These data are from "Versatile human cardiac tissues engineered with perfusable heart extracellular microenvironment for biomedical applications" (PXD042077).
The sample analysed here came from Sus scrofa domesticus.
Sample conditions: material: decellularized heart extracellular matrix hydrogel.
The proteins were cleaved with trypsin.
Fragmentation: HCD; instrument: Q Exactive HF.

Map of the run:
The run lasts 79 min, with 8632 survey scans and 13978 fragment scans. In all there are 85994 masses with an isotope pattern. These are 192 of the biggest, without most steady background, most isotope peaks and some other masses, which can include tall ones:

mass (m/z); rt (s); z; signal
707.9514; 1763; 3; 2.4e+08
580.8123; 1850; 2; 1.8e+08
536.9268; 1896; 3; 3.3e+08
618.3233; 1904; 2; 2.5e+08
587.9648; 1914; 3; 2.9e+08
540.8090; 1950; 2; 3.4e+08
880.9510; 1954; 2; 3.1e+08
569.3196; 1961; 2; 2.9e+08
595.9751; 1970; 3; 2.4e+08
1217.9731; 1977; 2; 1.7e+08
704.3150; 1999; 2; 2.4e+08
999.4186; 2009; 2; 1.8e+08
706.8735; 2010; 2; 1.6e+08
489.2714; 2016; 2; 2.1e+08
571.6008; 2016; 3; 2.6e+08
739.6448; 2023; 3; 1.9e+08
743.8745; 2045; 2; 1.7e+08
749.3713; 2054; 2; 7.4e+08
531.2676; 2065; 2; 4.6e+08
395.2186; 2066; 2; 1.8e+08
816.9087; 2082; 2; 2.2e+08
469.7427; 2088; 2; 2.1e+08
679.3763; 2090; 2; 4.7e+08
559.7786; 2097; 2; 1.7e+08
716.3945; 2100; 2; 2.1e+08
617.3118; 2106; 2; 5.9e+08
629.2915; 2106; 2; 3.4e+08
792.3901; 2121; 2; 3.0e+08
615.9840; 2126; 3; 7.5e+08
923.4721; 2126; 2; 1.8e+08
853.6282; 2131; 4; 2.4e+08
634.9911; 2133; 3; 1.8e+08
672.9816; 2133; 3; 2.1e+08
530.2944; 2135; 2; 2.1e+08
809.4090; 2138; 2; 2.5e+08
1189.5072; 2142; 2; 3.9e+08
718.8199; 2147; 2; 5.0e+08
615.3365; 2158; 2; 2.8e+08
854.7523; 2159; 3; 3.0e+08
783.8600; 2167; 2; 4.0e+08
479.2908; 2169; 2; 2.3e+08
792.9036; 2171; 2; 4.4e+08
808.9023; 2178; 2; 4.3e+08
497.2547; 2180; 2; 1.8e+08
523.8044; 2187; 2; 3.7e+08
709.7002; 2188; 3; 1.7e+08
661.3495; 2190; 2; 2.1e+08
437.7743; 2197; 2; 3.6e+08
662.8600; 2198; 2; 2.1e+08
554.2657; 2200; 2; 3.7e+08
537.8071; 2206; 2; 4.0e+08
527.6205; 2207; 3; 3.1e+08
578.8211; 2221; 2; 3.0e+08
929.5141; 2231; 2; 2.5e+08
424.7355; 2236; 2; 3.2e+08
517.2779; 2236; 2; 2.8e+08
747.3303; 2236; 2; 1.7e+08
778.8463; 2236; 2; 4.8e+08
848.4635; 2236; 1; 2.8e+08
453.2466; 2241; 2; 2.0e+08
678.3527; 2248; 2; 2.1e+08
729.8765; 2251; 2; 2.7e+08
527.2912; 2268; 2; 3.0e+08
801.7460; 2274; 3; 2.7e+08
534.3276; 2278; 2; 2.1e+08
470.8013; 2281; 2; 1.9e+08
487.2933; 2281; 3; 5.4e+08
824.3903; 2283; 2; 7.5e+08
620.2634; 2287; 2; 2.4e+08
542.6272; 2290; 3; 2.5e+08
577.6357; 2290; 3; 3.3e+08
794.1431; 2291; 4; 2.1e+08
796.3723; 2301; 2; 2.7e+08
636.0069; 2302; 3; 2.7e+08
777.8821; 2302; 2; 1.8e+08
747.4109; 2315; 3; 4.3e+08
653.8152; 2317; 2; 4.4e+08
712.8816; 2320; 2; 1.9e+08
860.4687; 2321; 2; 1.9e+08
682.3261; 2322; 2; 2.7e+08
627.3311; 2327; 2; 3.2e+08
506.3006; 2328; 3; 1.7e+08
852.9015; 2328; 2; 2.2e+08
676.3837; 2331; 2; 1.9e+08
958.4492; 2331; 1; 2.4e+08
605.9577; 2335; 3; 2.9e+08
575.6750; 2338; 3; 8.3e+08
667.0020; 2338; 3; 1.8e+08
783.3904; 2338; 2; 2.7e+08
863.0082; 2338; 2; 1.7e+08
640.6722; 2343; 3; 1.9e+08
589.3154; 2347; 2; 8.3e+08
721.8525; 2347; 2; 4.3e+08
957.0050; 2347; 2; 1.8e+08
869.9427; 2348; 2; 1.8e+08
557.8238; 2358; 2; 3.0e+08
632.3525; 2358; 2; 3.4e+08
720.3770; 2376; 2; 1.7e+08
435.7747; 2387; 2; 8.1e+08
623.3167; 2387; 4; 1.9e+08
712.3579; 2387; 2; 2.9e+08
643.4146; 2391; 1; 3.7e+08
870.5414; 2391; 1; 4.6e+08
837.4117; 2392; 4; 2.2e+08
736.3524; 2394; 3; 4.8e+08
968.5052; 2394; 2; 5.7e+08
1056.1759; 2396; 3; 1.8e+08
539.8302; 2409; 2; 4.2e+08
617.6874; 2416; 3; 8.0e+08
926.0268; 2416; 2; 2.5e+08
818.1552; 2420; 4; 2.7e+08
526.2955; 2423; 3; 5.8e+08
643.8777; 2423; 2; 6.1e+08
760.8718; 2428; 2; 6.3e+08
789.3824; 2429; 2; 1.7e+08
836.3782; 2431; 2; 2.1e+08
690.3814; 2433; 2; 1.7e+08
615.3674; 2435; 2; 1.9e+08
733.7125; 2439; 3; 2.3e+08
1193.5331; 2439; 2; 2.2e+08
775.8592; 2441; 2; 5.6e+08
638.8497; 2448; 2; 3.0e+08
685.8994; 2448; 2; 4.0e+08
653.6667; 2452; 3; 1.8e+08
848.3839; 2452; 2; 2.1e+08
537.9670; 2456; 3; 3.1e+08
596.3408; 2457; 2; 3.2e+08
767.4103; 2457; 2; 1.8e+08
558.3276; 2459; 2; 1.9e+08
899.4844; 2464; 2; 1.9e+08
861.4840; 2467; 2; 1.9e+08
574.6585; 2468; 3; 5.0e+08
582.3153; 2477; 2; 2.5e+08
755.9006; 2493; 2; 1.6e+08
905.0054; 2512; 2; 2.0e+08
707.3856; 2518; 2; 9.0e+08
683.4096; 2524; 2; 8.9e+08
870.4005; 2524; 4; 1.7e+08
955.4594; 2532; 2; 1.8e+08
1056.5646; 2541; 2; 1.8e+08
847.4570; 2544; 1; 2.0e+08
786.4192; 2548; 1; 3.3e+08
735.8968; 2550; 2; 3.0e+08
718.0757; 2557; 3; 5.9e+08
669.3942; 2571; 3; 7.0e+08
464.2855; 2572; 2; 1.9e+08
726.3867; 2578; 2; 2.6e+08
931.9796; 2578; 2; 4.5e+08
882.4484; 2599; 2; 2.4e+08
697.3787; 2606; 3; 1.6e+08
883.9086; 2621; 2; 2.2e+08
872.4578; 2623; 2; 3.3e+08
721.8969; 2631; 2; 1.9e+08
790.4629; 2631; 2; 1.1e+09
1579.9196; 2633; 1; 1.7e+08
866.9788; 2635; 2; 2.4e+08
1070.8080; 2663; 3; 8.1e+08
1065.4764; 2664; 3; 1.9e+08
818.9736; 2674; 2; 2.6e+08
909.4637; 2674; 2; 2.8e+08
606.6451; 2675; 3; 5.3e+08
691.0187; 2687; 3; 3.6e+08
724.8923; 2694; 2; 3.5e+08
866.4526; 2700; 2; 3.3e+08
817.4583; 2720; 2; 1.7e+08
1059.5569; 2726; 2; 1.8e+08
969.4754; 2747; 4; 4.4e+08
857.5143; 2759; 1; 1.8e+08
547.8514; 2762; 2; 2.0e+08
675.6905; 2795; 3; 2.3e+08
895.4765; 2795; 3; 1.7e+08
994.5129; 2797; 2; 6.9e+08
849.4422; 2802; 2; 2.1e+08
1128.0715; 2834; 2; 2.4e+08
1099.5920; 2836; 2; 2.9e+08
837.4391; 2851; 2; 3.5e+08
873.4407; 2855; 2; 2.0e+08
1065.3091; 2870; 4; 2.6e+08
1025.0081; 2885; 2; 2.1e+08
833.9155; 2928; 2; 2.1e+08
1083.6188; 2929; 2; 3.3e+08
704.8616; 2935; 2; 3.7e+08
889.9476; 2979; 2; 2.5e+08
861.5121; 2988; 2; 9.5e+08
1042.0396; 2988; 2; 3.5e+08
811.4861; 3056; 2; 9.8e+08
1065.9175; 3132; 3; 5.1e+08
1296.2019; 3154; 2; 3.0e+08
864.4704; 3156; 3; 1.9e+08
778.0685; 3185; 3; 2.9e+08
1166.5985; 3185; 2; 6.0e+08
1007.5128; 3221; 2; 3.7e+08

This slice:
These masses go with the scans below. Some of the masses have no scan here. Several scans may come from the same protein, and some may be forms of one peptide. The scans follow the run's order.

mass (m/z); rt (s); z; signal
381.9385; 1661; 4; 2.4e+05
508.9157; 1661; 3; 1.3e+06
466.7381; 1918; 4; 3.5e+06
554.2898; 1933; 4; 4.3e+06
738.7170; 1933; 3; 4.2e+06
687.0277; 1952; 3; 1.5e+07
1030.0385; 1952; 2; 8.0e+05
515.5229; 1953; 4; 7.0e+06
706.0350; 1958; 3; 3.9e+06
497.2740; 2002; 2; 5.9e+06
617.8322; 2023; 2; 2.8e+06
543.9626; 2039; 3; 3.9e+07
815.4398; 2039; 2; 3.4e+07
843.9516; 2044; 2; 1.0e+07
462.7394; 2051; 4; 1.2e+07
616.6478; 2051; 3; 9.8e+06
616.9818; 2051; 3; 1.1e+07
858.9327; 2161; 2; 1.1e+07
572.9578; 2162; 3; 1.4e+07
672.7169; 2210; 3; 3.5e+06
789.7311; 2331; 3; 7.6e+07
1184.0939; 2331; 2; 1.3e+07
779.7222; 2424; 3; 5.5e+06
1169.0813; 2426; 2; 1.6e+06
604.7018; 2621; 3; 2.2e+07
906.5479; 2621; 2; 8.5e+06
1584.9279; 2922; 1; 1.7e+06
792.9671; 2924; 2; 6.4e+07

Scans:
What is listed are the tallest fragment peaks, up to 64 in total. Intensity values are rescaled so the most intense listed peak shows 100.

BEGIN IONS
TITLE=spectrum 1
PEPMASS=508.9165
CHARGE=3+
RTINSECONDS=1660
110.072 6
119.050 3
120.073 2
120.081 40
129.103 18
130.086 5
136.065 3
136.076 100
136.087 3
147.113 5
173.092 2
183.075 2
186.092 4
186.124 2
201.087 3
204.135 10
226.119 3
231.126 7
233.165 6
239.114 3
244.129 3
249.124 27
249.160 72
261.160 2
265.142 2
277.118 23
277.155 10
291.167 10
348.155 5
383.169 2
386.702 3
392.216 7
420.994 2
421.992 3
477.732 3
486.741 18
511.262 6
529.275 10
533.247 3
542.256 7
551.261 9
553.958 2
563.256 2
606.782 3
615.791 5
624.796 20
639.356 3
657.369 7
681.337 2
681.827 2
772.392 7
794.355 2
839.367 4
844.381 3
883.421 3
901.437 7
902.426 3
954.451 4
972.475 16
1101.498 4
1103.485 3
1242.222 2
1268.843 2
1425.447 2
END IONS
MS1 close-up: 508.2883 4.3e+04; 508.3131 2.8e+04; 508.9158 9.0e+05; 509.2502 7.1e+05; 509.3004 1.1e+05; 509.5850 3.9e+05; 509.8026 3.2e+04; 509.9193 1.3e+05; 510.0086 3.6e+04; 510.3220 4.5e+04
Fragment matches: imm H = 110.072; imm F = 120.081; y1-H2O+ = 129.103; y1-NH3+ = 130.086; imm Y = 136.076; y1+ = 147.113; EA-CO internal = 173.092; EA-H2O internal = 183.075; y2-H2O+ = 186.124; EA internal = 201.087; y2+ = 204.135; IF-CO internal = 233.165; HT internal = 239.114; DK internal = 244.129; FE-CO internal = 249.124; a2+ = 249.160; IF internal = 261.160; y5++ = 265.142; FE internal = 277.118; b2+ = 277.155; y3+ = 291.167; FEA internal = 348.155; HTSG internal = 383.169; y7++ = 386.702; y4+ = 392.216; y9-H2O++ = 477.732; y9++ = 486.741; y5-H2O+ = 511.262; y5+ = 529.275; y10-H2O++ = 542.256; y10++ = 551.261; y11-H2O++ = 615.791; y11++ = 624.796; y6-H2O+ = 639.356; y6+ = 657.369; y12++ = 681.337; y7+ = 772.392; y8-H2O+ = 883.421; y8+ = 901.437; y9-H2O+ = 954.451; y9+ = 972.475
Suggested sequence: YIFEAEDKHTSGK
Assignment confidence: 99%
Competing matches: none close
Source protein: Titin (A0A8D0P1X1)

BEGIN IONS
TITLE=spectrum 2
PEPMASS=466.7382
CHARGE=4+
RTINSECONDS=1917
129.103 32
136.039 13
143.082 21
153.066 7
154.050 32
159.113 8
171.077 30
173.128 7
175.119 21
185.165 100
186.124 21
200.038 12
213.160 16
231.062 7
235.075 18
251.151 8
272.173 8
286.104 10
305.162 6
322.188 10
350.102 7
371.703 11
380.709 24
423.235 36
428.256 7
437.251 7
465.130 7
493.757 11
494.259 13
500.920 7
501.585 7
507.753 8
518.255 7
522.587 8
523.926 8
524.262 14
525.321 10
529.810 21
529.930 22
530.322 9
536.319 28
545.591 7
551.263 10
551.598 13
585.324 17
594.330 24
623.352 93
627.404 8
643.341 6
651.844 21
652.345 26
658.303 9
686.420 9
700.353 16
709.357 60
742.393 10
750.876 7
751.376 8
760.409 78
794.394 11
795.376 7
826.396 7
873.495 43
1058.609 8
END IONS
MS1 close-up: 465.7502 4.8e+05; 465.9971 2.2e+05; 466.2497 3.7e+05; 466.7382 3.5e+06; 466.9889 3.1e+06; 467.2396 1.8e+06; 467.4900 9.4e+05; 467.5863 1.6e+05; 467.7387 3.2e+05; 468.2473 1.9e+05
Fragment matches: y1+ = 175.119; a2+ = 185.165; GK internal = 186.124; b2+ = 213.160; DD internal = 231.062; SM[Oxidation] internal = 235.075; IH internal = 251.151; y2-NH3+ = 305.162; y2+ = 322.188; SM[Oxidation]D internal = 350.102; y6-H2O++ = 371.703; y6++ = 380.709; y3+ = 423.235; y7++ = 437.251; SM[Oxidation]DD internal = 465.130; y9++ = 529.810; y4+ = 536.319; y14+++ = 551.263; y14+++ M+1 = 551.598; y10-H2O++ = 585.324; y10++ = 594.330; y5+ = 623.352; y11++ = 651.844; y11++ M+1 = 652.345; y12-H2O++ = 700.353; y12++ = 709.357; y6-H2O+ = 742.393; y6+ = 760.409; y14-CH4SO++ = 794.394; y14++ = 826.396; y7+ = 873.495; y9+ = 1058.609
Suggested sequence: LVSM[Oxidation]DDEGKIHSITFR
Assignment confidence: 99%
Competing matches: none close
Source protein: Titin (A0A8D0P1X1)

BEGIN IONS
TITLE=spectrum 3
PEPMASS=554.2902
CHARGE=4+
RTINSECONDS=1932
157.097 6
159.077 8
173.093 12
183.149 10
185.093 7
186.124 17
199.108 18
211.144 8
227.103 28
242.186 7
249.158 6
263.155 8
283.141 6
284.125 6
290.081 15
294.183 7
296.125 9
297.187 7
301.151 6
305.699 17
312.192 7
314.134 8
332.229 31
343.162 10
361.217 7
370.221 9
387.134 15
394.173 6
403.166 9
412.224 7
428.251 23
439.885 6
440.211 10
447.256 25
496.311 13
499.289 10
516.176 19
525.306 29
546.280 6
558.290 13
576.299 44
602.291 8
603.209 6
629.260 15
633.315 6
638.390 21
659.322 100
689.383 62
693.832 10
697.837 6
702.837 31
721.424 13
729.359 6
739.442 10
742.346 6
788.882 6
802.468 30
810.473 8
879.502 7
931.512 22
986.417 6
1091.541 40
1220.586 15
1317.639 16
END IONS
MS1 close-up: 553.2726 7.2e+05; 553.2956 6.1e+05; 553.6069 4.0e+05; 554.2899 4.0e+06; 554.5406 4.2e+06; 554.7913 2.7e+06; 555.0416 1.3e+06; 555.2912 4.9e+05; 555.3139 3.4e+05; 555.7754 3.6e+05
Fragment matches: SP-CO internal = 157.097; AS internal = 159.077; TA internal = 173.093; PL-CO internal = 183.149; SP internal = 185.093; KG internal = 186.124; EP-CO internal = 199.108; PL internal = 211.144; EP internal = 227.103; b2+ = 242.186; b5++ = 263.155; GEP internal = 284.125; EC[Carbamidomethyl] internal = 290.081; PLT-H2O internal = 294.183; SPE-H2O internal = 296.125; DGK internal = 301.151; PLT internal = 312.192; SPE internal = 314.134; y3+ = 332.229; b7-H2O++ = 361.217; b7++ = 370.221; PEC[Carbamidomethyl] internal = 387.134; C[Carbamidomethyl]EI internal = 403.166; b4+ = 428.251; y11+++ = 439.885; y4+ = 447.256; PEC[Carbamidomethyl]E internal = 516.176; b5+ = 525.306; y9++ = 546.280; y5-H2O+ = 558.290; y5+ = 576.299; PEC[Carbamidomethyl]EI internal = 629.260; b12-H2O++ = 633.315; b6+ = 638.390; y11++ = 659.322; y6+ = 689.383; y12-H2O++ = 693.832; b13-H2O++ = 697.837; y12++ = 702.837; b7-H2O+ = 721.424; b7+ = 739.442; PEC[Carbamidomethyl]EII internal = 742.346; y14++ = 788.882; y7+ = 802.468; b8+ = 810.473; b9-H2O+ = 879.502; y8+ = 931.512; y9+ = 1091.541; y10+ = 1220.586; y11+ = 1317.639
Suggested sequence: LKGEPLTASPEC[Carbamidomethyl]EIIEDGKK
Assignment confidence: 99%
Competing matches: none close
Source protein: Titin (A0A8D0P1X1)

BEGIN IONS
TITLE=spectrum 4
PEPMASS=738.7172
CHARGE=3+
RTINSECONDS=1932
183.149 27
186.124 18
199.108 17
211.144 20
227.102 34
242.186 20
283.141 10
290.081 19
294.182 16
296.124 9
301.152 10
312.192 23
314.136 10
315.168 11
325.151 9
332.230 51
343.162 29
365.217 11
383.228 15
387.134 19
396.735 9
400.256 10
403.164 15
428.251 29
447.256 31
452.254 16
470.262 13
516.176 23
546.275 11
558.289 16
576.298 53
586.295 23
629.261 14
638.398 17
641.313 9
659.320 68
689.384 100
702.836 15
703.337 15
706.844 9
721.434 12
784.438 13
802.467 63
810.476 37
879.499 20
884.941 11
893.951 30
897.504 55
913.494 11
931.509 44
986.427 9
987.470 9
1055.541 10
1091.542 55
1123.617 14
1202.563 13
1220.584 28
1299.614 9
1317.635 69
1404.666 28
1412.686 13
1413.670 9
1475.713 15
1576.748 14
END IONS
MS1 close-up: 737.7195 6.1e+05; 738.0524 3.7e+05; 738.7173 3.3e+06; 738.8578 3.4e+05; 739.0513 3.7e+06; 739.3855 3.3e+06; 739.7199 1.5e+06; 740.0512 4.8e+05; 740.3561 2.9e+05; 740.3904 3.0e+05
Same neutral mass as scan 3, at another charge and at about the same time. Shared peaks include that scan's y7+, y8+, y9+, y9++, y10+, y11+, y11++ and y12++.
Fragment matches: PL-CO internal = 183.149; KG internal = 186.124; EP-CO internal = 199.108; PL internal = 211.144; EP internal = 227.102; b2+ = 242.186; EC[Carbamidomethyl] internal = 290.081; PLT-H2O internal = 294.182; SPE-H2O internal = 296.124; DGK internal = 301.152; PLT internal = 312.192; SPE internal = 314.136; KGE internal = 315.168; y3+ = 332.230; PLTA internal = 383.228; PEC[Carbamidomethyl] internal = 387.134; b8-H2O++ = 396.735; a4+ = 400.256; C[Carbamidomethyl]EI internal = 403.164; b4+ = 428.251; y4+ = 447.256; PLTAS internal = 470.262; PEC[Carbamidomethyl]E internal = 516.176; y9++ = 546.275; y5-H2O+ = 558.289; y5+ = 576.298; PEC[Carbamidomethyl]EI internal = 629.261; y11++ = 659.320; y6+ = 689.384; y12++ = 702.836; y12++ M+1 = 703.337; b13++ = 706.844; y7+ = 802.467; b8+ = 810.476; b9-H2O+ = 879.499; y16-H2O++ = 884.941; y16++ = 893.951; b9+ = 897.504; y8-H2O+ = 913.494; y8+ = 931.509; y9+ = 1091.542; y10-H2O+ = 1202.563; y10+ = 1220.584; y11-H2O+ = 1299.614; y11+ = 1317.635; y12+ = 1404.666; b13+ = 1412.686; y13+ = 1475.713; y14+ = 1576.748
Suggested sequence: LKGEPLTASPEC[Carbamidomethyl]EIIEDGKK
Assignment confidence: 99%
Competing matches: none close
Source protein: Titin (A0A8D0P1X1)

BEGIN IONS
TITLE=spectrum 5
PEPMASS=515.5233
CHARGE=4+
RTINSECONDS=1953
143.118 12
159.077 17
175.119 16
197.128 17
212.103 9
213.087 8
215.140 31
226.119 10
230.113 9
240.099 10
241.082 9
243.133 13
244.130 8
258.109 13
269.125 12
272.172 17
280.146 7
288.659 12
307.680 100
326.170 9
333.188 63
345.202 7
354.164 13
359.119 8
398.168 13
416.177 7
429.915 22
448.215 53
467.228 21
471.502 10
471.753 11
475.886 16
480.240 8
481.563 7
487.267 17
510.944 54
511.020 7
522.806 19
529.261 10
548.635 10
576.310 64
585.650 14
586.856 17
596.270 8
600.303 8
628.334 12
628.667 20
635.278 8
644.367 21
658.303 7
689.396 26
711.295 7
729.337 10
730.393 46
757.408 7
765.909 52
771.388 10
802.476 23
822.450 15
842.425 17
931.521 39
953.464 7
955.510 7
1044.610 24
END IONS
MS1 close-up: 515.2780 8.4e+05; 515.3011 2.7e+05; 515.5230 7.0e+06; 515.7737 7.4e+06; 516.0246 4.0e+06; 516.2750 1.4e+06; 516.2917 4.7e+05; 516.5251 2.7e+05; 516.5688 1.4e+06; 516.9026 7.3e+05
Fragment matches: b2+ = 159.077; y1+ = 175.119; TQ-H2O internal = 212.103; EI-CO internal = 215.140; TQ internal = 230.113; QE-H2O internal = 240.099; EI internal = 243.133; DK internal = 244.130; QE internal = 258.109; b3-H2O+ = 269.125; y5-NH3++ = 280.146; y5++ = 288.659; y3+ = 333.188; y6++ = 345.202; AGDD internal = 359.119; b4-H2O+ = 398.168; b4+ = 416.177; y11+++ = 429.915; y4+ = 448.215; y13+++ = 487.267; y14+++ = 510.944; p-H2O++++ = 511.020; y9++ = 522.806; b5+ = 529.261; y15+++ = 548.635; y5+ = 576.310; y10++ = 586.856; b6+ = 600.303; y11++ = 644.367; y6+ = 689.396; y13++ = 730.393; y14++ = 765.909; y7+ = 802.476; y15++ = 822.450; y8+ = 931.521; y9+ = 1044.610
Suggested sequence: GTQEIAGDDKIELIKDGTR
Assignment confidence: 99%
Competing matches: none close
Source protein: Titin (A0A8D0P1X1)

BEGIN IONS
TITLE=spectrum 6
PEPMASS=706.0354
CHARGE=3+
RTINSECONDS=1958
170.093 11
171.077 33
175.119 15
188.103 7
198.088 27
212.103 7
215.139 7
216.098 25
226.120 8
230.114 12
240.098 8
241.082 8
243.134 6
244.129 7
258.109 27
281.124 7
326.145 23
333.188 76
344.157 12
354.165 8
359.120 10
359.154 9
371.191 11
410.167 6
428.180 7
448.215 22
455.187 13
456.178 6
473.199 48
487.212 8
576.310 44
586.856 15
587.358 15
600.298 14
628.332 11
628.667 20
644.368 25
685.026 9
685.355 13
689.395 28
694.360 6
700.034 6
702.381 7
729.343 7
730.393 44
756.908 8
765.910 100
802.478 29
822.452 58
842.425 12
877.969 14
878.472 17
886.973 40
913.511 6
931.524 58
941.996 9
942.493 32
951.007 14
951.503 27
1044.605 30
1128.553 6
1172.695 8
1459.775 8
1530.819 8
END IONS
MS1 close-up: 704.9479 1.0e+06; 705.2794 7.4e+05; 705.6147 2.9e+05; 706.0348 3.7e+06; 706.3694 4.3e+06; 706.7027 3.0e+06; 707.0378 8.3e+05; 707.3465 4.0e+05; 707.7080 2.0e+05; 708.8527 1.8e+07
Relative to scan 5, the neutral mass is about 57.02 Da heavier. The peaks in common include scan 5's y7+, y8+, y9+, y10++, y11++, y13++, y14++ and y15++. Moved by the same mass: scan 5's b2+ to 216.098, b4+ to 473.199.
Fragment matches: y1+ = 175.119; a2+ = 188.103; b2-H2O+ = 198.088; TQ-H2O internal = 212.103; EI-CO internal = 215.139; b2+ = 216.098; TQ internal = 230.114; QE-H2O internal = 240.098; EI internal = 243.134; DK internal = 244.129; QE internal = 258.109; b3-H2O+ = 326.145; y3+ = 333.188; b3+ = 344.157; AGDD internal = 359.120; TQE internal = 359.154; QEI internal = 371.191; y4+ = 448.215; b4-H2O+ = 455.187; b4+ = 473.199; y5+ = 576.310; y10++ = 586.856; y10++ M+1 = 587.358; y11++ = 644.368; y6+ = 689.395; p-H2O+++ = 700.034; y13++ = 730.393; y14-H2O++ = 756.908; y14++ = 765.910; y7+ = 802.478; y15++ = 822.452; y16-H2O++ = 877.969; y16-H2O++ M+1 = 878.472; y16++ = 886.973; y8-H2O+ = 913.511; y8+ = 931.524; y17-H2O++ = 941.996; y17-NH3++ = 942.493; y17++ = 951.007; y17++ M+1 = 951.503; y9+ = 1044.605; y10+ = 1172.695; y13+ = 1459.775; y14+ = 1530.819
Suggested sequence: [Carbamidomethyl]-GTQEIAGDDKIELIKDGTR
Assignment confidence: 65%
Competing matches: none close
Source protein: Titin (A0A8D0P1X1), if the peptide is right

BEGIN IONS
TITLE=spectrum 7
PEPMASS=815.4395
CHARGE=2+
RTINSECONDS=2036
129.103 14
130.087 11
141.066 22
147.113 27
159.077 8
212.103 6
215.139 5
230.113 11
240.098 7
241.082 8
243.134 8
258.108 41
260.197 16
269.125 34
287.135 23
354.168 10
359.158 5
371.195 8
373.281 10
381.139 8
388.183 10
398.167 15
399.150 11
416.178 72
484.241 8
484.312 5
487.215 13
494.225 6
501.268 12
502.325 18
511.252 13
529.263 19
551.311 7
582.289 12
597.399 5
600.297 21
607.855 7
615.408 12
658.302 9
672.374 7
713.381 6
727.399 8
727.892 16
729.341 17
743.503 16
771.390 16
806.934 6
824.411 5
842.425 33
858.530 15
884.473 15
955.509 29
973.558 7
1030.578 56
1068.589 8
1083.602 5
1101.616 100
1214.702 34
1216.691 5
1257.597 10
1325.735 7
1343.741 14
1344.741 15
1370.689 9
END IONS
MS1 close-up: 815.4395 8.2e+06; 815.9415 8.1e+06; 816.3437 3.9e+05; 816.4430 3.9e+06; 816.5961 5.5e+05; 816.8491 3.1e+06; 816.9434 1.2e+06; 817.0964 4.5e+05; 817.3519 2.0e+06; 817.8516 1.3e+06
Against scan 5, this peptide measures about 429.20 Da lighter. Recurring here: scan 5's b2+, b4+, b5+ and b6+. Shifted by that mass: that scan's y5+ to 147.113 (y1+ here), y6+ to 260.197 (y2+ here), y7+ to 373.281 (y3+ here), y8+ to 502.325 (y4+ here), y9+ to 615.408 (y5+ here).
Fragment matches: y1-H2O+ = 129.103; y1-NH3+ = 130.087; b2-H2O+ = 141.066; y1+ = 147.113; b2+ = 159.077; TQ-H2O internal = 212.103; EI-CO internal = 215.139; TQ internal = 230.113; QE-H2O internal = 240.098; EI internal = 243.134; QE internal = 258.108; y2+ = 260.197; b3-H2O+ = 269.125; b3+ = 287.135; TQE internal = 359.158; QEI internal = 371.195; y3+ = 373.281; a4+ = 388.183; b4-H2O+ = 398.167; b4-NH3+ = 399.150; b4+ = 416.178; y4-H2O+ = 484.312; a5+ = 501.268; y4+ = 502.325; b5-H2O+ = 511.252; b5+ = 529.263; y10++ = 551.311; b6-H2O+ = 582.289; y5-H2O+ = 597.399; b6+ = 600.297; y11++ = 607.855; y5+ = 615.408; y12++ = 672.374; y13-H2O++ = 727.399; y13-NH3++ = 727.892; y6+ = 743.503; y7+ = 858.530; y8+ = 973.558; y9+ = 1030.578; y10-H2O+ = 1083.602; y10+ = 1101.616; y11+ = 1214.702; b12+ = 1257.597; y12-H2O+ = 1325.735; y12+ = 1343.741; y12+ M+1 = 1344.741; b13+ = 1370.689
Suggested sequence: GTQEIAGDDKIELIK
Assignment confidence: 99%
Competing matches: none close
Source protein: Titin (A0A8D0P1X1)

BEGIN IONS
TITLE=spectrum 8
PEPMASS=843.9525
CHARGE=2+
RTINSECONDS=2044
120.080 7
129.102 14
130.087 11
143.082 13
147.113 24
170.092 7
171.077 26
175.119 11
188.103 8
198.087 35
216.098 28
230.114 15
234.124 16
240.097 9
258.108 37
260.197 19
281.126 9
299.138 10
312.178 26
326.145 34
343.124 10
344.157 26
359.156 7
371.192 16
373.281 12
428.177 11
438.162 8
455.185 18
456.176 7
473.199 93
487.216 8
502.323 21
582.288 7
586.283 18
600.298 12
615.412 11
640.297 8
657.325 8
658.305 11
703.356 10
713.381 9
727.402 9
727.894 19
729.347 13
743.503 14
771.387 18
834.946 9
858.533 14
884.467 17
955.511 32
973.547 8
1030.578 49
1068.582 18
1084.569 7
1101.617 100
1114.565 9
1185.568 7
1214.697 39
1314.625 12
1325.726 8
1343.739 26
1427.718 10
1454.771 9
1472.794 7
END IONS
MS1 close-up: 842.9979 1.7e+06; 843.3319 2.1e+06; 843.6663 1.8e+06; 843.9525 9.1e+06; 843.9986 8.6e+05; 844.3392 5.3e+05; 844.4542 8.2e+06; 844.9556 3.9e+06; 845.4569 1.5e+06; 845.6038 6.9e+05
Compared with scan 7, this peptide measures about 57.03 Da heavier. Recurring here: scan 7's y5+, y6+, y7+, y8+, y9+, y10+, y11+ and y12+. Shifted by that mass: scan 7's b2+ to 216.098, b3+ to 344.157, b4+ to 473.199, b5+ to 586.283, b6+ to 657.325.
Fragment matches: y1-H2O+ = 129.102; y1-NH3+ = 130.087; y1+ = 147.113; a2+ = 188.103; b2-H2O+ = 198.087; b2+ = 216.098; TQ internal = 230.114; QE-H2O internal = 240.097; QE internal = 258.108; y2+ = 260.197; b3-H2O+ = 326.145; b3+ = 344.157; TQE internal = 359.156; QEI internal = 371.192; y3+ = 373.281; b4-H2O+ = 455.185; b4-NH3+ = 456.176; b4+ = 473.199; y4+ = 502.323; b5+ = 586.283; y5+ = 615.412; b6-NH3+ = 640.297; b6+ = 657.325; y13-H2O++ = 727.402; y13-NH3++ = 727.894; y6+ = 743.503; p-H2O++ = 834.946; y7+ = 858.533; y8+ = 973.547; y9+ = 1030.578; y10+ = 1101.617; b11+ = 1185.568; y11+ = 1214.697; b12+ = 1314.625; y12-H2O+ = 1325.726; y12+ = 1343.739; y13-NH3+ = 1454.771
Suggested sequence: [Carbamidomethyl]-GTQEIAGDDKIELIK
Assignment confidence: 70%
Competing matches: none close
Source protein: Titin (A0A8D0P1X1), if the peptide is right

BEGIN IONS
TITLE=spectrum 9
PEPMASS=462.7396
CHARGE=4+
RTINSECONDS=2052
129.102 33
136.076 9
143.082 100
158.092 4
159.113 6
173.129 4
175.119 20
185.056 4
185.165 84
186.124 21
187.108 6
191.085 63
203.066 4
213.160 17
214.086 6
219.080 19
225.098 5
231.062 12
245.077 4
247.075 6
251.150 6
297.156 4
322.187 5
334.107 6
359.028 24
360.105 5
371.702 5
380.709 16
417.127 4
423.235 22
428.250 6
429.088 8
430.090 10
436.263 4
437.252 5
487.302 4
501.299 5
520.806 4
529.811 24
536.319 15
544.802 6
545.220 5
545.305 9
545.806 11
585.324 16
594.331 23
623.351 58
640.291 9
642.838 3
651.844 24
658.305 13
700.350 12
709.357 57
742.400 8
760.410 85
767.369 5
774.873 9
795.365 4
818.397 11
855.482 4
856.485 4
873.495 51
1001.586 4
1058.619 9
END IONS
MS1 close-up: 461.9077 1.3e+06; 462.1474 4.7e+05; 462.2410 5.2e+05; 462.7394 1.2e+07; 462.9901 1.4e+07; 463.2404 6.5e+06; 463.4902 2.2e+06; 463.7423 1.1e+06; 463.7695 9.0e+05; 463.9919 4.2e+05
Against scan 2, this peptide measures about 15.99 Da lighter. The peaks in common include that scan's y6++, y7+, y7++, y9+, y9++, y10++, y11++ and y12++. Shifted by that mass, divided by the ion's charge: scan 2's y14++ to 818.397.
Fragment matches: y1-NH3+ = 158.092; VS-CO internal = 159.113; y1+ = 175.119; a2+ = 185.165; GK internal = 186.124; VS internal = 187.108; SM-CO internal = 191.085; DD-CO internal = 203.066; b2+ = 213.160; SM internal = 219.080; HS internal = 225.098; DD internal = 231.062; DE internal = 245.077; MD internal = 247.075; IH internal = 251.150; y2+ = 322.187; SMD internal = 334.107; DDE internal = 360.105; y6-H2O++ = 371.702; y6++ = 380.709; DDEG internal = 417.127; y3+ = 423.235; y7-H2O++ = 428.250; y7++ = 437.252; y8++ = 501.299; y9-H2O++ = 520.806; y9++ = 529.811; y4+ = 536.319; y10-H2O++ = 585.324; y10++ = 594.331; y5+ = 623.351; y11-H2O++ = 642.838; y11++ = 651.844; y12-H2O++ = 700.350; y12++ = 709.357; y6-H2O+ = 742.400; y6+ = 760.410; y13++ = 774.873; y14++ = 818.397; y7-H2O+ = 855.482; y7-H2O+ M+1 = 856.485; y7+ = 873.495; y8+ = 1001.586; y9+ = 1058.619
Suggested sequence: LVSMDDEGKIHSITFR
Assignment confidence: 99%
Competing matches: none close
Source protein: Titin (A0A8D0P1X1)

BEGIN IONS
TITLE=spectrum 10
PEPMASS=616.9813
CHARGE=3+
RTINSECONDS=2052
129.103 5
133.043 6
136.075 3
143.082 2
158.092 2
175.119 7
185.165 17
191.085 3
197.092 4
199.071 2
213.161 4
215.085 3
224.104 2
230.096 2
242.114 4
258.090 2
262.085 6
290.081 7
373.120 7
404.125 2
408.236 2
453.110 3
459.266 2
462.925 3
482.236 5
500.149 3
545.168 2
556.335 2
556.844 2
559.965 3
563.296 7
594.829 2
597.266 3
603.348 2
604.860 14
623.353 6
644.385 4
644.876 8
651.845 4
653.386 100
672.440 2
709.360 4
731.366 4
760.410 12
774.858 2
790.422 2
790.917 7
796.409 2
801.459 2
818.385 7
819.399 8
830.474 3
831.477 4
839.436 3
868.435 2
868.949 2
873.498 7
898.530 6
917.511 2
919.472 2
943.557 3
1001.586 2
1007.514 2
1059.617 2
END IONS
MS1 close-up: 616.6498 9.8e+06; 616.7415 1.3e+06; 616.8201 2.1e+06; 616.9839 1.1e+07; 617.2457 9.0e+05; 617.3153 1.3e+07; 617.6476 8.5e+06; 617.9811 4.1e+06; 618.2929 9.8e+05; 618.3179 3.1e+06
Fragment matches: y1-NH3+ = 158.092; y1+ = 175.119; a2+ = 185.165; b2+ = 213.161; y5+ = 623.353; y11++ = 651.845; y12++ = 709.360; y6+ = 760.410; y7+ = 873.498; y8+ = 1001.586
Suggested sequence: LVSMDDEGKIHSITFR via the M+1 peak
Assignment confidence: 90%
Competing matches: none close
Source protein: Titin (A0A8D0P1X1)

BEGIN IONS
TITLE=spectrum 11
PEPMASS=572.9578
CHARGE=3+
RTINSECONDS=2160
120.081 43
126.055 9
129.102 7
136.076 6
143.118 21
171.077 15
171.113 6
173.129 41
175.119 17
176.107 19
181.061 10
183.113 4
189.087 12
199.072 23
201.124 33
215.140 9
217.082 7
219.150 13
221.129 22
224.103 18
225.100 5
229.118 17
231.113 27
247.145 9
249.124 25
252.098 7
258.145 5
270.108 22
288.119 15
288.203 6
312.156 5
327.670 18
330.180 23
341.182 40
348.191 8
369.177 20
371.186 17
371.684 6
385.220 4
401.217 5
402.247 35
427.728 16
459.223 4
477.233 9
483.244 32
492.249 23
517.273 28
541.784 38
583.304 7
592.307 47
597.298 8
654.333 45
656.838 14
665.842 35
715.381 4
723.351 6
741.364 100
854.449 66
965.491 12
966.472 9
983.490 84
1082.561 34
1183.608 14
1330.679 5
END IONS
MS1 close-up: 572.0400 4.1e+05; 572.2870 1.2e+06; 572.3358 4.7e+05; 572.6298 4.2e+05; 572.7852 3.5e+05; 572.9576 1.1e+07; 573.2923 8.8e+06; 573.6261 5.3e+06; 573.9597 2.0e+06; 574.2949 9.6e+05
Fragment matches: imm F = 120.081; AV-CO internal = 143.118; AV internal = 171.113; TV-CO internal = 173.129; y1+ = 175.119; TV-H2O internal = 183.113; a2+ = 189.087; b2-H2O+ = 199.072; TV internal = 201.124; b2+ = 217.082; VF-CO internal = 219.150; FT-CO internal = 221.129; SH internal = 225.100; VE internal = 229.118; FT-H2O internal = 231.113; VF internal = 247.145; FT internal = 249.124; SAV internal = 258.145; b3-H2O+ = 270.108; b3+ = 288.119; y2+ = 288.203; y5++ = 327.670; VFT-H2O internal = 330.180; VFT internal = 348.191; b4-H2O+ = 369.177; y6++ = 371.186; y3-NH3+ = 385.220; y3+ = 402.247; y7++ = 427.728; FTVE internal = 477.233; y8-H2O++ = 483.244; y8++ = 492.249; y4+ = 517.273; y9++ = 541.784; y10-H2O++ = 583.304; y10++ = 592.307; y5+ = 654.333; y11-H2O++ = 656.838; y11++ = 665.842; y12++ = 715.381; y6-H2O+ = 723.351; y6+ = 741.364; y7+ = 854.449; y8-NH3+ = 966.472; y8+ = 983.490; y9+ = 1082.561; y10+ = 1183.608; y11+ = 1330.679
Suggested sequence: ESAVFTVELSHDNIR
Assignment confidence: 99%
Competing matches: none close
Source protein: Titin (A0A8D0P1X1)

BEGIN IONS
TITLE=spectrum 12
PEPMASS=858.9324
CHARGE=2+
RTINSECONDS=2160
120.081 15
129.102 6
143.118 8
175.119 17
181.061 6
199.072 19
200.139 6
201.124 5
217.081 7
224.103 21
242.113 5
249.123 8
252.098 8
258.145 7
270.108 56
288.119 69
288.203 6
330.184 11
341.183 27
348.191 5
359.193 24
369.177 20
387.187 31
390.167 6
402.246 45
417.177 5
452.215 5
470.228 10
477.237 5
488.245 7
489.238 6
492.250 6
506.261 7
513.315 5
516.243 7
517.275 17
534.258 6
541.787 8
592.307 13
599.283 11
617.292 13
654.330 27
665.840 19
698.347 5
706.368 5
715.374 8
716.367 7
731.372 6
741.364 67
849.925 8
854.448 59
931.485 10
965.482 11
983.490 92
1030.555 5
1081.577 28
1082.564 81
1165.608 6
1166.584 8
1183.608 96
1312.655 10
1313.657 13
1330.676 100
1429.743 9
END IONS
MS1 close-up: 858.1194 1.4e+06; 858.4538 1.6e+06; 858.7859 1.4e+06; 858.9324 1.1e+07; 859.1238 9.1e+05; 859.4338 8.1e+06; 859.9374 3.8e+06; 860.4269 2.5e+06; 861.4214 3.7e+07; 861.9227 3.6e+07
Same neutral mass as scan 11, in a different charge state and at about the same time. The peaks in common include scan 11's y8++, y9+, y9++, y10+, y10++, y11+, y11++ and y12++.
Fragment matches: imm F = 120.081; y1+ = 175.119; b2-H2O+ = 199.072; TV internal = 201.124; b2+ = 217.081; FT internal = 249.123; SAV internal = 258.145; b3-H2O+ = 270.108; b3+ = 288.119; y2+ = 288.203; VFT-H2O internal = 330.184; VFT internal = 348.191; a4+ = 359.193; b4-H2O+ = 369.177; b4+ = 387.187; y3+ = 402.246; FTVE internal = 477.237; y8++ = 492.250; a5+ = 506.261; b5-H2O+ = 516.243; y4+ = 517.275; b5+ = 534.258; y9++ = 541.787; y10++ = 592.307; b6-H2O+ = 617.292; y5+ = 654.330; y11++ = 665.840; y12-H2O++ = 706.368; y12++ = 715.374; b7-H2O+ = 716.367; y6+ = 741.364; p-H2O++ = 849.925; y7+ = 854.448; y8-H2O+ = 965.482; y8+ = 983.490; y9+ = 1082.564; y10-H2O+ = 1165.608; y10-NH3+ = 1166.584; y10+ = 1183.608; y11-H2O+ = 1312.655; y11-NH3+ = 1313.657; y11+ = 1330.676; y12+ = 1429.743
Suggested sequence: ESAVFTVELSHDNIR
Assignment confidence: 99%
Competing matches: none close
Source protein: Titin (A0A8D0P1X1)

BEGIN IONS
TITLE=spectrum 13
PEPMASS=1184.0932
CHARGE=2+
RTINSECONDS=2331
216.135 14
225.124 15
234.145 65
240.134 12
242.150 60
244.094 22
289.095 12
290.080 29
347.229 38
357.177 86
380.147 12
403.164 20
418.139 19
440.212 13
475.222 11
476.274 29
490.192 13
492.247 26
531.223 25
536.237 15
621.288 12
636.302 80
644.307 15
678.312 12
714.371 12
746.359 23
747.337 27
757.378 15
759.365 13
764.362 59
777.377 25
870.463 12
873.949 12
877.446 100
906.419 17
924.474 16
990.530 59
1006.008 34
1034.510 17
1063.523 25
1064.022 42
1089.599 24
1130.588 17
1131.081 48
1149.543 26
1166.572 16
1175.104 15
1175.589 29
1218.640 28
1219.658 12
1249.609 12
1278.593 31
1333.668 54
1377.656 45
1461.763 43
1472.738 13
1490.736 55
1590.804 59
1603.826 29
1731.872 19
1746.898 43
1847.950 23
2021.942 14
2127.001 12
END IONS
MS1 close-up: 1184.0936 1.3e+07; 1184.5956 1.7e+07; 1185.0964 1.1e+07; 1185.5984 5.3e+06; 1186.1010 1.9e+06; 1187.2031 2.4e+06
Fragment matches: y2-H2O+ = 216.135; b2-NH3+ = 225.124; y2+ = 234.145; b2+ = 242.150; QD internal = 244.094; QC[Carbamidomethyl] internal = 289.095; C[Carbamidomethyl]E internal = 290.080; y3+ = 347.229; b3+ = 357.177; DYT internal = 380.147; C[Carbamidomethyl]EI internal = 403.164; QC[Carbamidomethyl]E internal = 418.139; y4+ = 476.274; LQC[Carbamidomethyl]E internal = 531.223; b5+ = 621.288; y5+ = 636.302; b6+ = 678.312; y6-NH3+ = 747.337; b7-H2O+ = 759.365; y6+ = 764.362; b7+ = 777.377; y15++ = 873.949; y7+ = 877.446; b8+ = 906.419; y16++ = 924.474; y8+ = 990.530; y17++ = 1006.008; b9+ = 1034.510; y18++ = 1063.523; y18++ M+1 = 1064.022; y9+ = 1089.599; b10+ = 1149.543; p-NH3++ = 1175.589; y10+ = 1218.640; b11+ = 1278.593; y11+ = 1333.668; b12+ = 1377.656; y12+ = 1461.763; b13-H2O+ = 1472.738; b13+ = 1490.736; y13+ = 1590.804; b14+ = 1603.826; b15+ = 1731.872; y15+ = 1746.898; y16+ = 1847.950
Suggested sequence: LQDYTGVEKDEVILQC[Carbamidomethyl]EISK
Assignment confidence: 99%
Competing matches: none close
Source protein: Titin (A0A8D0P1X1)

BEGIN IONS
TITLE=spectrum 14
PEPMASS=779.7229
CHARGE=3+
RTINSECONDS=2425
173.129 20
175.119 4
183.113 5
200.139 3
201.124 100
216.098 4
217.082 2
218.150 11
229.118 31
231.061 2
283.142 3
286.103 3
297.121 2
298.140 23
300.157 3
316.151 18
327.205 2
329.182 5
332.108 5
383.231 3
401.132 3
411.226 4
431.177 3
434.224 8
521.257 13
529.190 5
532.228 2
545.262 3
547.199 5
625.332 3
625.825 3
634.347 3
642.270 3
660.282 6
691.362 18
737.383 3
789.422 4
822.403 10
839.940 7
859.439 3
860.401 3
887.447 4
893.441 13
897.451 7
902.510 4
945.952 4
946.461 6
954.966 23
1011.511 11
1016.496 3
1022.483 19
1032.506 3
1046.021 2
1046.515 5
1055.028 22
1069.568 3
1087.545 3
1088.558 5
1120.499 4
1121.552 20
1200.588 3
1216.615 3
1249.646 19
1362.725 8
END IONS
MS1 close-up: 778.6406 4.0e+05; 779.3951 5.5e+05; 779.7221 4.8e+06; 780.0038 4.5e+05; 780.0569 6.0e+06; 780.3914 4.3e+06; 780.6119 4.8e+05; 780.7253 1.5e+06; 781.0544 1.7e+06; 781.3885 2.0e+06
Fragment matches: y2-H2O+ = 200.139; a2+ = 201.124; SQ internal = 216.098; DT internal = 217.082; y2+ = 218.150; b2+ = 229.118; DD internal = 231.061; b3-H2O+ = 298.140; VEA internal = 300.157; b3+ = 316.151; y3-H2O+ = 329.182; DDT internal = 332.108; b4-H2O+ = 411.226; SIDD internal = 431.177; y4+ = 434.224; y5+ = 521.257; y12++ = 625.332; y6+ = 634.347; y7+ = 691.362; y14-NH3++ = 737.383; y15++ = 789.422; y8+ = 822.403; y16++ = 839.940; y9+ = 893.441; y17++ = 897.451; y18-H2O++ = 945.952; y18-NH3++ = 946.461; y18++ = 954.966; y19++ = 1011.511; y10+ = 1022.483; y20-H2O++ = 1046.021; y20-NH3++ = 1046.515; y20++ = 1055.028; y11+ = 1121.552; b11+ = 1216.615; y12+ = 1249.646; y13+ = 1362.725
Suggested sequence: DLSIDDTSQIKVEAMGLSSEAK
Assignment confidence: 99%
Competing matches: none close
Source protein: Titin (A0A8D0P1X1)

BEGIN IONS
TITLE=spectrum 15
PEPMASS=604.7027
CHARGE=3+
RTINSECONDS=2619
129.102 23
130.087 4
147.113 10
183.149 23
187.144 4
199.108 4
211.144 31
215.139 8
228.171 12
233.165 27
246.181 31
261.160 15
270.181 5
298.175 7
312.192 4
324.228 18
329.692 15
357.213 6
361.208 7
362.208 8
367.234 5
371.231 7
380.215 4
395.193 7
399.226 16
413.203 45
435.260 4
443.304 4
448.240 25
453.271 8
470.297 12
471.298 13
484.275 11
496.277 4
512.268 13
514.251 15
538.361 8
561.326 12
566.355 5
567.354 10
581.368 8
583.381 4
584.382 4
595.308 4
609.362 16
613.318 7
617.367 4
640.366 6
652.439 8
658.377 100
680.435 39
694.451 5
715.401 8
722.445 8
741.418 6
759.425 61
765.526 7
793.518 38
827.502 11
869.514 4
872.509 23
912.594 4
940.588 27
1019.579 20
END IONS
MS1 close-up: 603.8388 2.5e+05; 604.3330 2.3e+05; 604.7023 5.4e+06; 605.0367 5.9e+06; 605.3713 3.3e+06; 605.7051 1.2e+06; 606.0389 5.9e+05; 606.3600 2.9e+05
Fragment matches: y1-H2O+ = 129.102; y1-NH3+ = 130.087; y1+ = 147.113; IT-CO internal = 187.144; TP internal = 199.108; b2-NH3+ = 211.144; IT internal = 215.139; b2+ = 228.171; IF-CO internal = 233.165; y2+ = 246.181; IF internal = 261.160; PLS internal = 298.175; ITP internal = 312.192; LPL internal = 324.228; y6++ = 329.692; b3+ = 357.213; y3+ = 361.208; FIT internal = 362.208; KEL internal = 371.231; y7++ = 380.215; TPLS internal = 399.226; PLSD internal = 413.203; y4+ = 448.240; b4-NH3+ = 453.271; b4+ = 470.297; PLIF internal = 471.298; PLSDV internal = 512.268; y5+ = 561.326; b5+ = 567.354; PLIFI internal = 584.382; y6-H2O+ = 640.366; a6+ = 652.439; y6+ = 658.377; b6+ = 680.435; y7-H2O+ = 741.418; y7+ = 759.425; a7+ = 765.526; b7+ = 793.518; y8+ = 872.509; a8+ = 912.594; b8+ = 940.588; y9+ = 1019.579
Suggested sequence: VKELPLIFITPLSDVK
Assignment confidence: 99%
Competing matches: none close
Source protein: Titin (A0A8D0P1X1)

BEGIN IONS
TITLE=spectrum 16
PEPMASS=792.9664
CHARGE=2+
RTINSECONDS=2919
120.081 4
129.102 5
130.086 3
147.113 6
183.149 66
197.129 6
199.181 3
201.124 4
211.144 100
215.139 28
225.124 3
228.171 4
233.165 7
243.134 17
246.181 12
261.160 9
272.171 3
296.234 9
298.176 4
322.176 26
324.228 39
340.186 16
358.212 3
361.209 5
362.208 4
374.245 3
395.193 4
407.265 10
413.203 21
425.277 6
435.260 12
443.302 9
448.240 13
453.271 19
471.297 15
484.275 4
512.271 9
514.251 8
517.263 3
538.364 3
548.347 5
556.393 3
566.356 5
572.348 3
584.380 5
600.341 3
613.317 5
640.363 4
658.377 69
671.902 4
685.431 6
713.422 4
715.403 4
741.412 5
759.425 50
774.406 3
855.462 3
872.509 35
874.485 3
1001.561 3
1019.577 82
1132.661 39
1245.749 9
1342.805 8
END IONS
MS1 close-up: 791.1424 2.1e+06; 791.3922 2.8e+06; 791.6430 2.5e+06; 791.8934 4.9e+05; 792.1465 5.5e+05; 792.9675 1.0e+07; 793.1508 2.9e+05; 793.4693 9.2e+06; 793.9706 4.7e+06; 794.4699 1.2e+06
Relative to scan 15, the neutral mass is about 227.17 Da lighter. Shared peaks include that scan's y1+, y2+, y3+, y4+, y6+, y7+, y8+ and y9+. Moved by the same mass: scan 15's b4+ to 243.134 (b2+ here), b5+ to 340.186 (b3+ here), b6+ to 453.271 (b4+ here), b7+ to 566.356 (b5+ here), b8+ to 713.422 (b6+ here).
Fragment matches: imm F = 120.081; y1-H2O+ = 129.102; y1-NH3+ = 130.086; y1+ = 147.113; LP-CO internal = 183.149; LS internal = 201.124; LP internal = 211.144; a2+ = 215.139; b2-H2O+ = 225.124; y2-H2O+ = 228.171; IF-CO internal = 233.165; b2+ = 243.134; y2+ = 246.181; IF internal = 261.160; PLS internal = 298.176; b3-H2O+ = 322.176; LPL internal = 324.228; b3+ = 340.186; y3+ = 361.209; FIT internal = 362.208; LIF internal = 374.245; PLSD internal = 413.203; a4+ = 425.277; b4-H2O+ = 435.260; y4+ = 448.240; b4+ = 453.271; PLIF internal = 471.297; PLSDV internal = 512.271; a5+ = 538.364; b5-H2O+ = 548.347; b5+ = 566.356; PLIFI internal = 584.380; y6-H2O+ = 640.363; y6+ = 658.377; y12++ = 671.902; a6+ = 685.431; b6+ = 713.422; y7-H2O+ = 741.412; y7+ = 759.425; y8+ = 872.509; y9-H2O+ = 1001.561; y9+ = 1019.577; y10+ = 1132.661; y11+ = 1245.749; y12+ = 1342.805
Suggested sequence: ELPLIFITPLSDVK
Assignment confidence: 99%
Competing matches: none close
Source protein: Titin (A0A8D0P1X1)

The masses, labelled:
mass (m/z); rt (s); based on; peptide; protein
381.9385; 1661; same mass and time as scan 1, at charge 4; YIFEAEDKHTSGK; Titin (A0A8D0P1X1)
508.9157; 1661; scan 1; YIFEAEDKHTSGK; Titin (A0A8D0P1X1)
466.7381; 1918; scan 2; LVSM[Oxidation]DDEGKIHSITFR; Titin (A0A8D0P1X1)
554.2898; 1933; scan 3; LKGEPLTASPEC[Carbamidomethyl]EIIEDGKK; Titin (A0A8D0P1X1)
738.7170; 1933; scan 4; LKGEPLTASPEC[Carbamidomethyl]EIIEDGKK; Titin (A0A8D0P1X1)
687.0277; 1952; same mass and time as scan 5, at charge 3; GTQEIAGDDKIELIKDGTR; Titin (A0A8D0P1X1)
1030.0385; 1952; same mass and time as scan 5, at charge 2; GTQEIAGDDKIELIKDGTR; Titin (A0A8D0P1X1)
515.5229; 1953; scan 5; GTQEIAGDDKIELIKDGTR; Titin (A0A8D0P1X1)
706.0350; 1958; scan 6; [Carbamidomethyl]-GTQEIAGDDKIELIKDGTR (uncertain); Titin (A0A8D0P1X1), if the peptide is right
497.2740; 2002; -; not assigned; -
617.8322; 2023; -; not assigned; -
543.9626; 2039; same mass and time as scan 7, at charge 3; GTQEIAGDDKIELIK; Titin (A0A8D0P1X1)
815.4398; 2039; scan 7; GTQEIAGDDKIELIK; Titin (A0A8D0P1X1)
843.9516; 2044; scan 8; [Carbamidomethyl]-GTQEIAGDDKIELIK (uncertain); Titin (A0A8D0P1X1), if the peptide is right
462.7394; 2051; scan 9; LVSMDDEGKIHSITFR; Titin (A0A8D0P1X1)
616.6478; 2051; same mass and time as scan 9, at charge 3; LVSMDDEGKIHSITFR; Titin (A0A8D0P1X1)
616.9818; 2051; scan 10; LVSMDDEGKIHSITFR via the M+1 peak; Titin (A0A8D0P1X1)
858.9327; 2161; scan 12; ESAVFTVELSHDNIR; Titin (A0A8D0P1X1)
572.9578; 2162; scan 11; ESAVFTVELSHDNIR; Titin (A0A8D0P1X1)
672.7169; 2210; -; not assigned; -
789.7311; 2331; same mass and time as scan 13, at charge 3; LQDYTGVEKDEVILQC[Carbamidomethyl]EISK; Titin (A0A8D0P1X1)
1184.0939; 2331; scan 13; LQDYTGVEKDEVILQC[Carbamidomethyl]EISK; Titin (A0A8D0P1X1)
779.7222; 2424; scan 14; DLSIDDTSQIKVEAMGLSSEAK; Titin (A0A8D0P1X1)
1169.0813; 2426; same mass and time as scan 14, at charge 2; DLSIDDTSQIKVEAMGLSSEAK; Titin (A0A8D0P1X1)
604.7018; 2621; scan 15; VKELPLIFITPLSDVK; Titin (A0A8D0P1X1)
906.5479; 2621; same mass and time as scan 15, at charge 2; VKELPLIFITPLSDVK; Titin (A0A8D0P1X1)
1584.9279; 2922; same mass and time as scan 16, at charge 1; ELPLIFITPLSDVK; Titin (A0A8D0P1X1)
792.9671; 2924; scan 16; ELPLIFITPLSDVK; Titin (A0A8D0P1X1)

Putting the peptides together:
- Scans 1, 2, 3, 4, 5, 7, 9, 10, 11, 12, 13, 14, 15 and 16: 10 peptides of Titin (A0A8D0P1X1). These scans cover residues 5393-5412, 5443-5458, 5483-5501, 5517-5529, 5552-5566, 5581-5618 and 5632-5651 of its 27034 residues. Scans 6 and 8 may belong here too.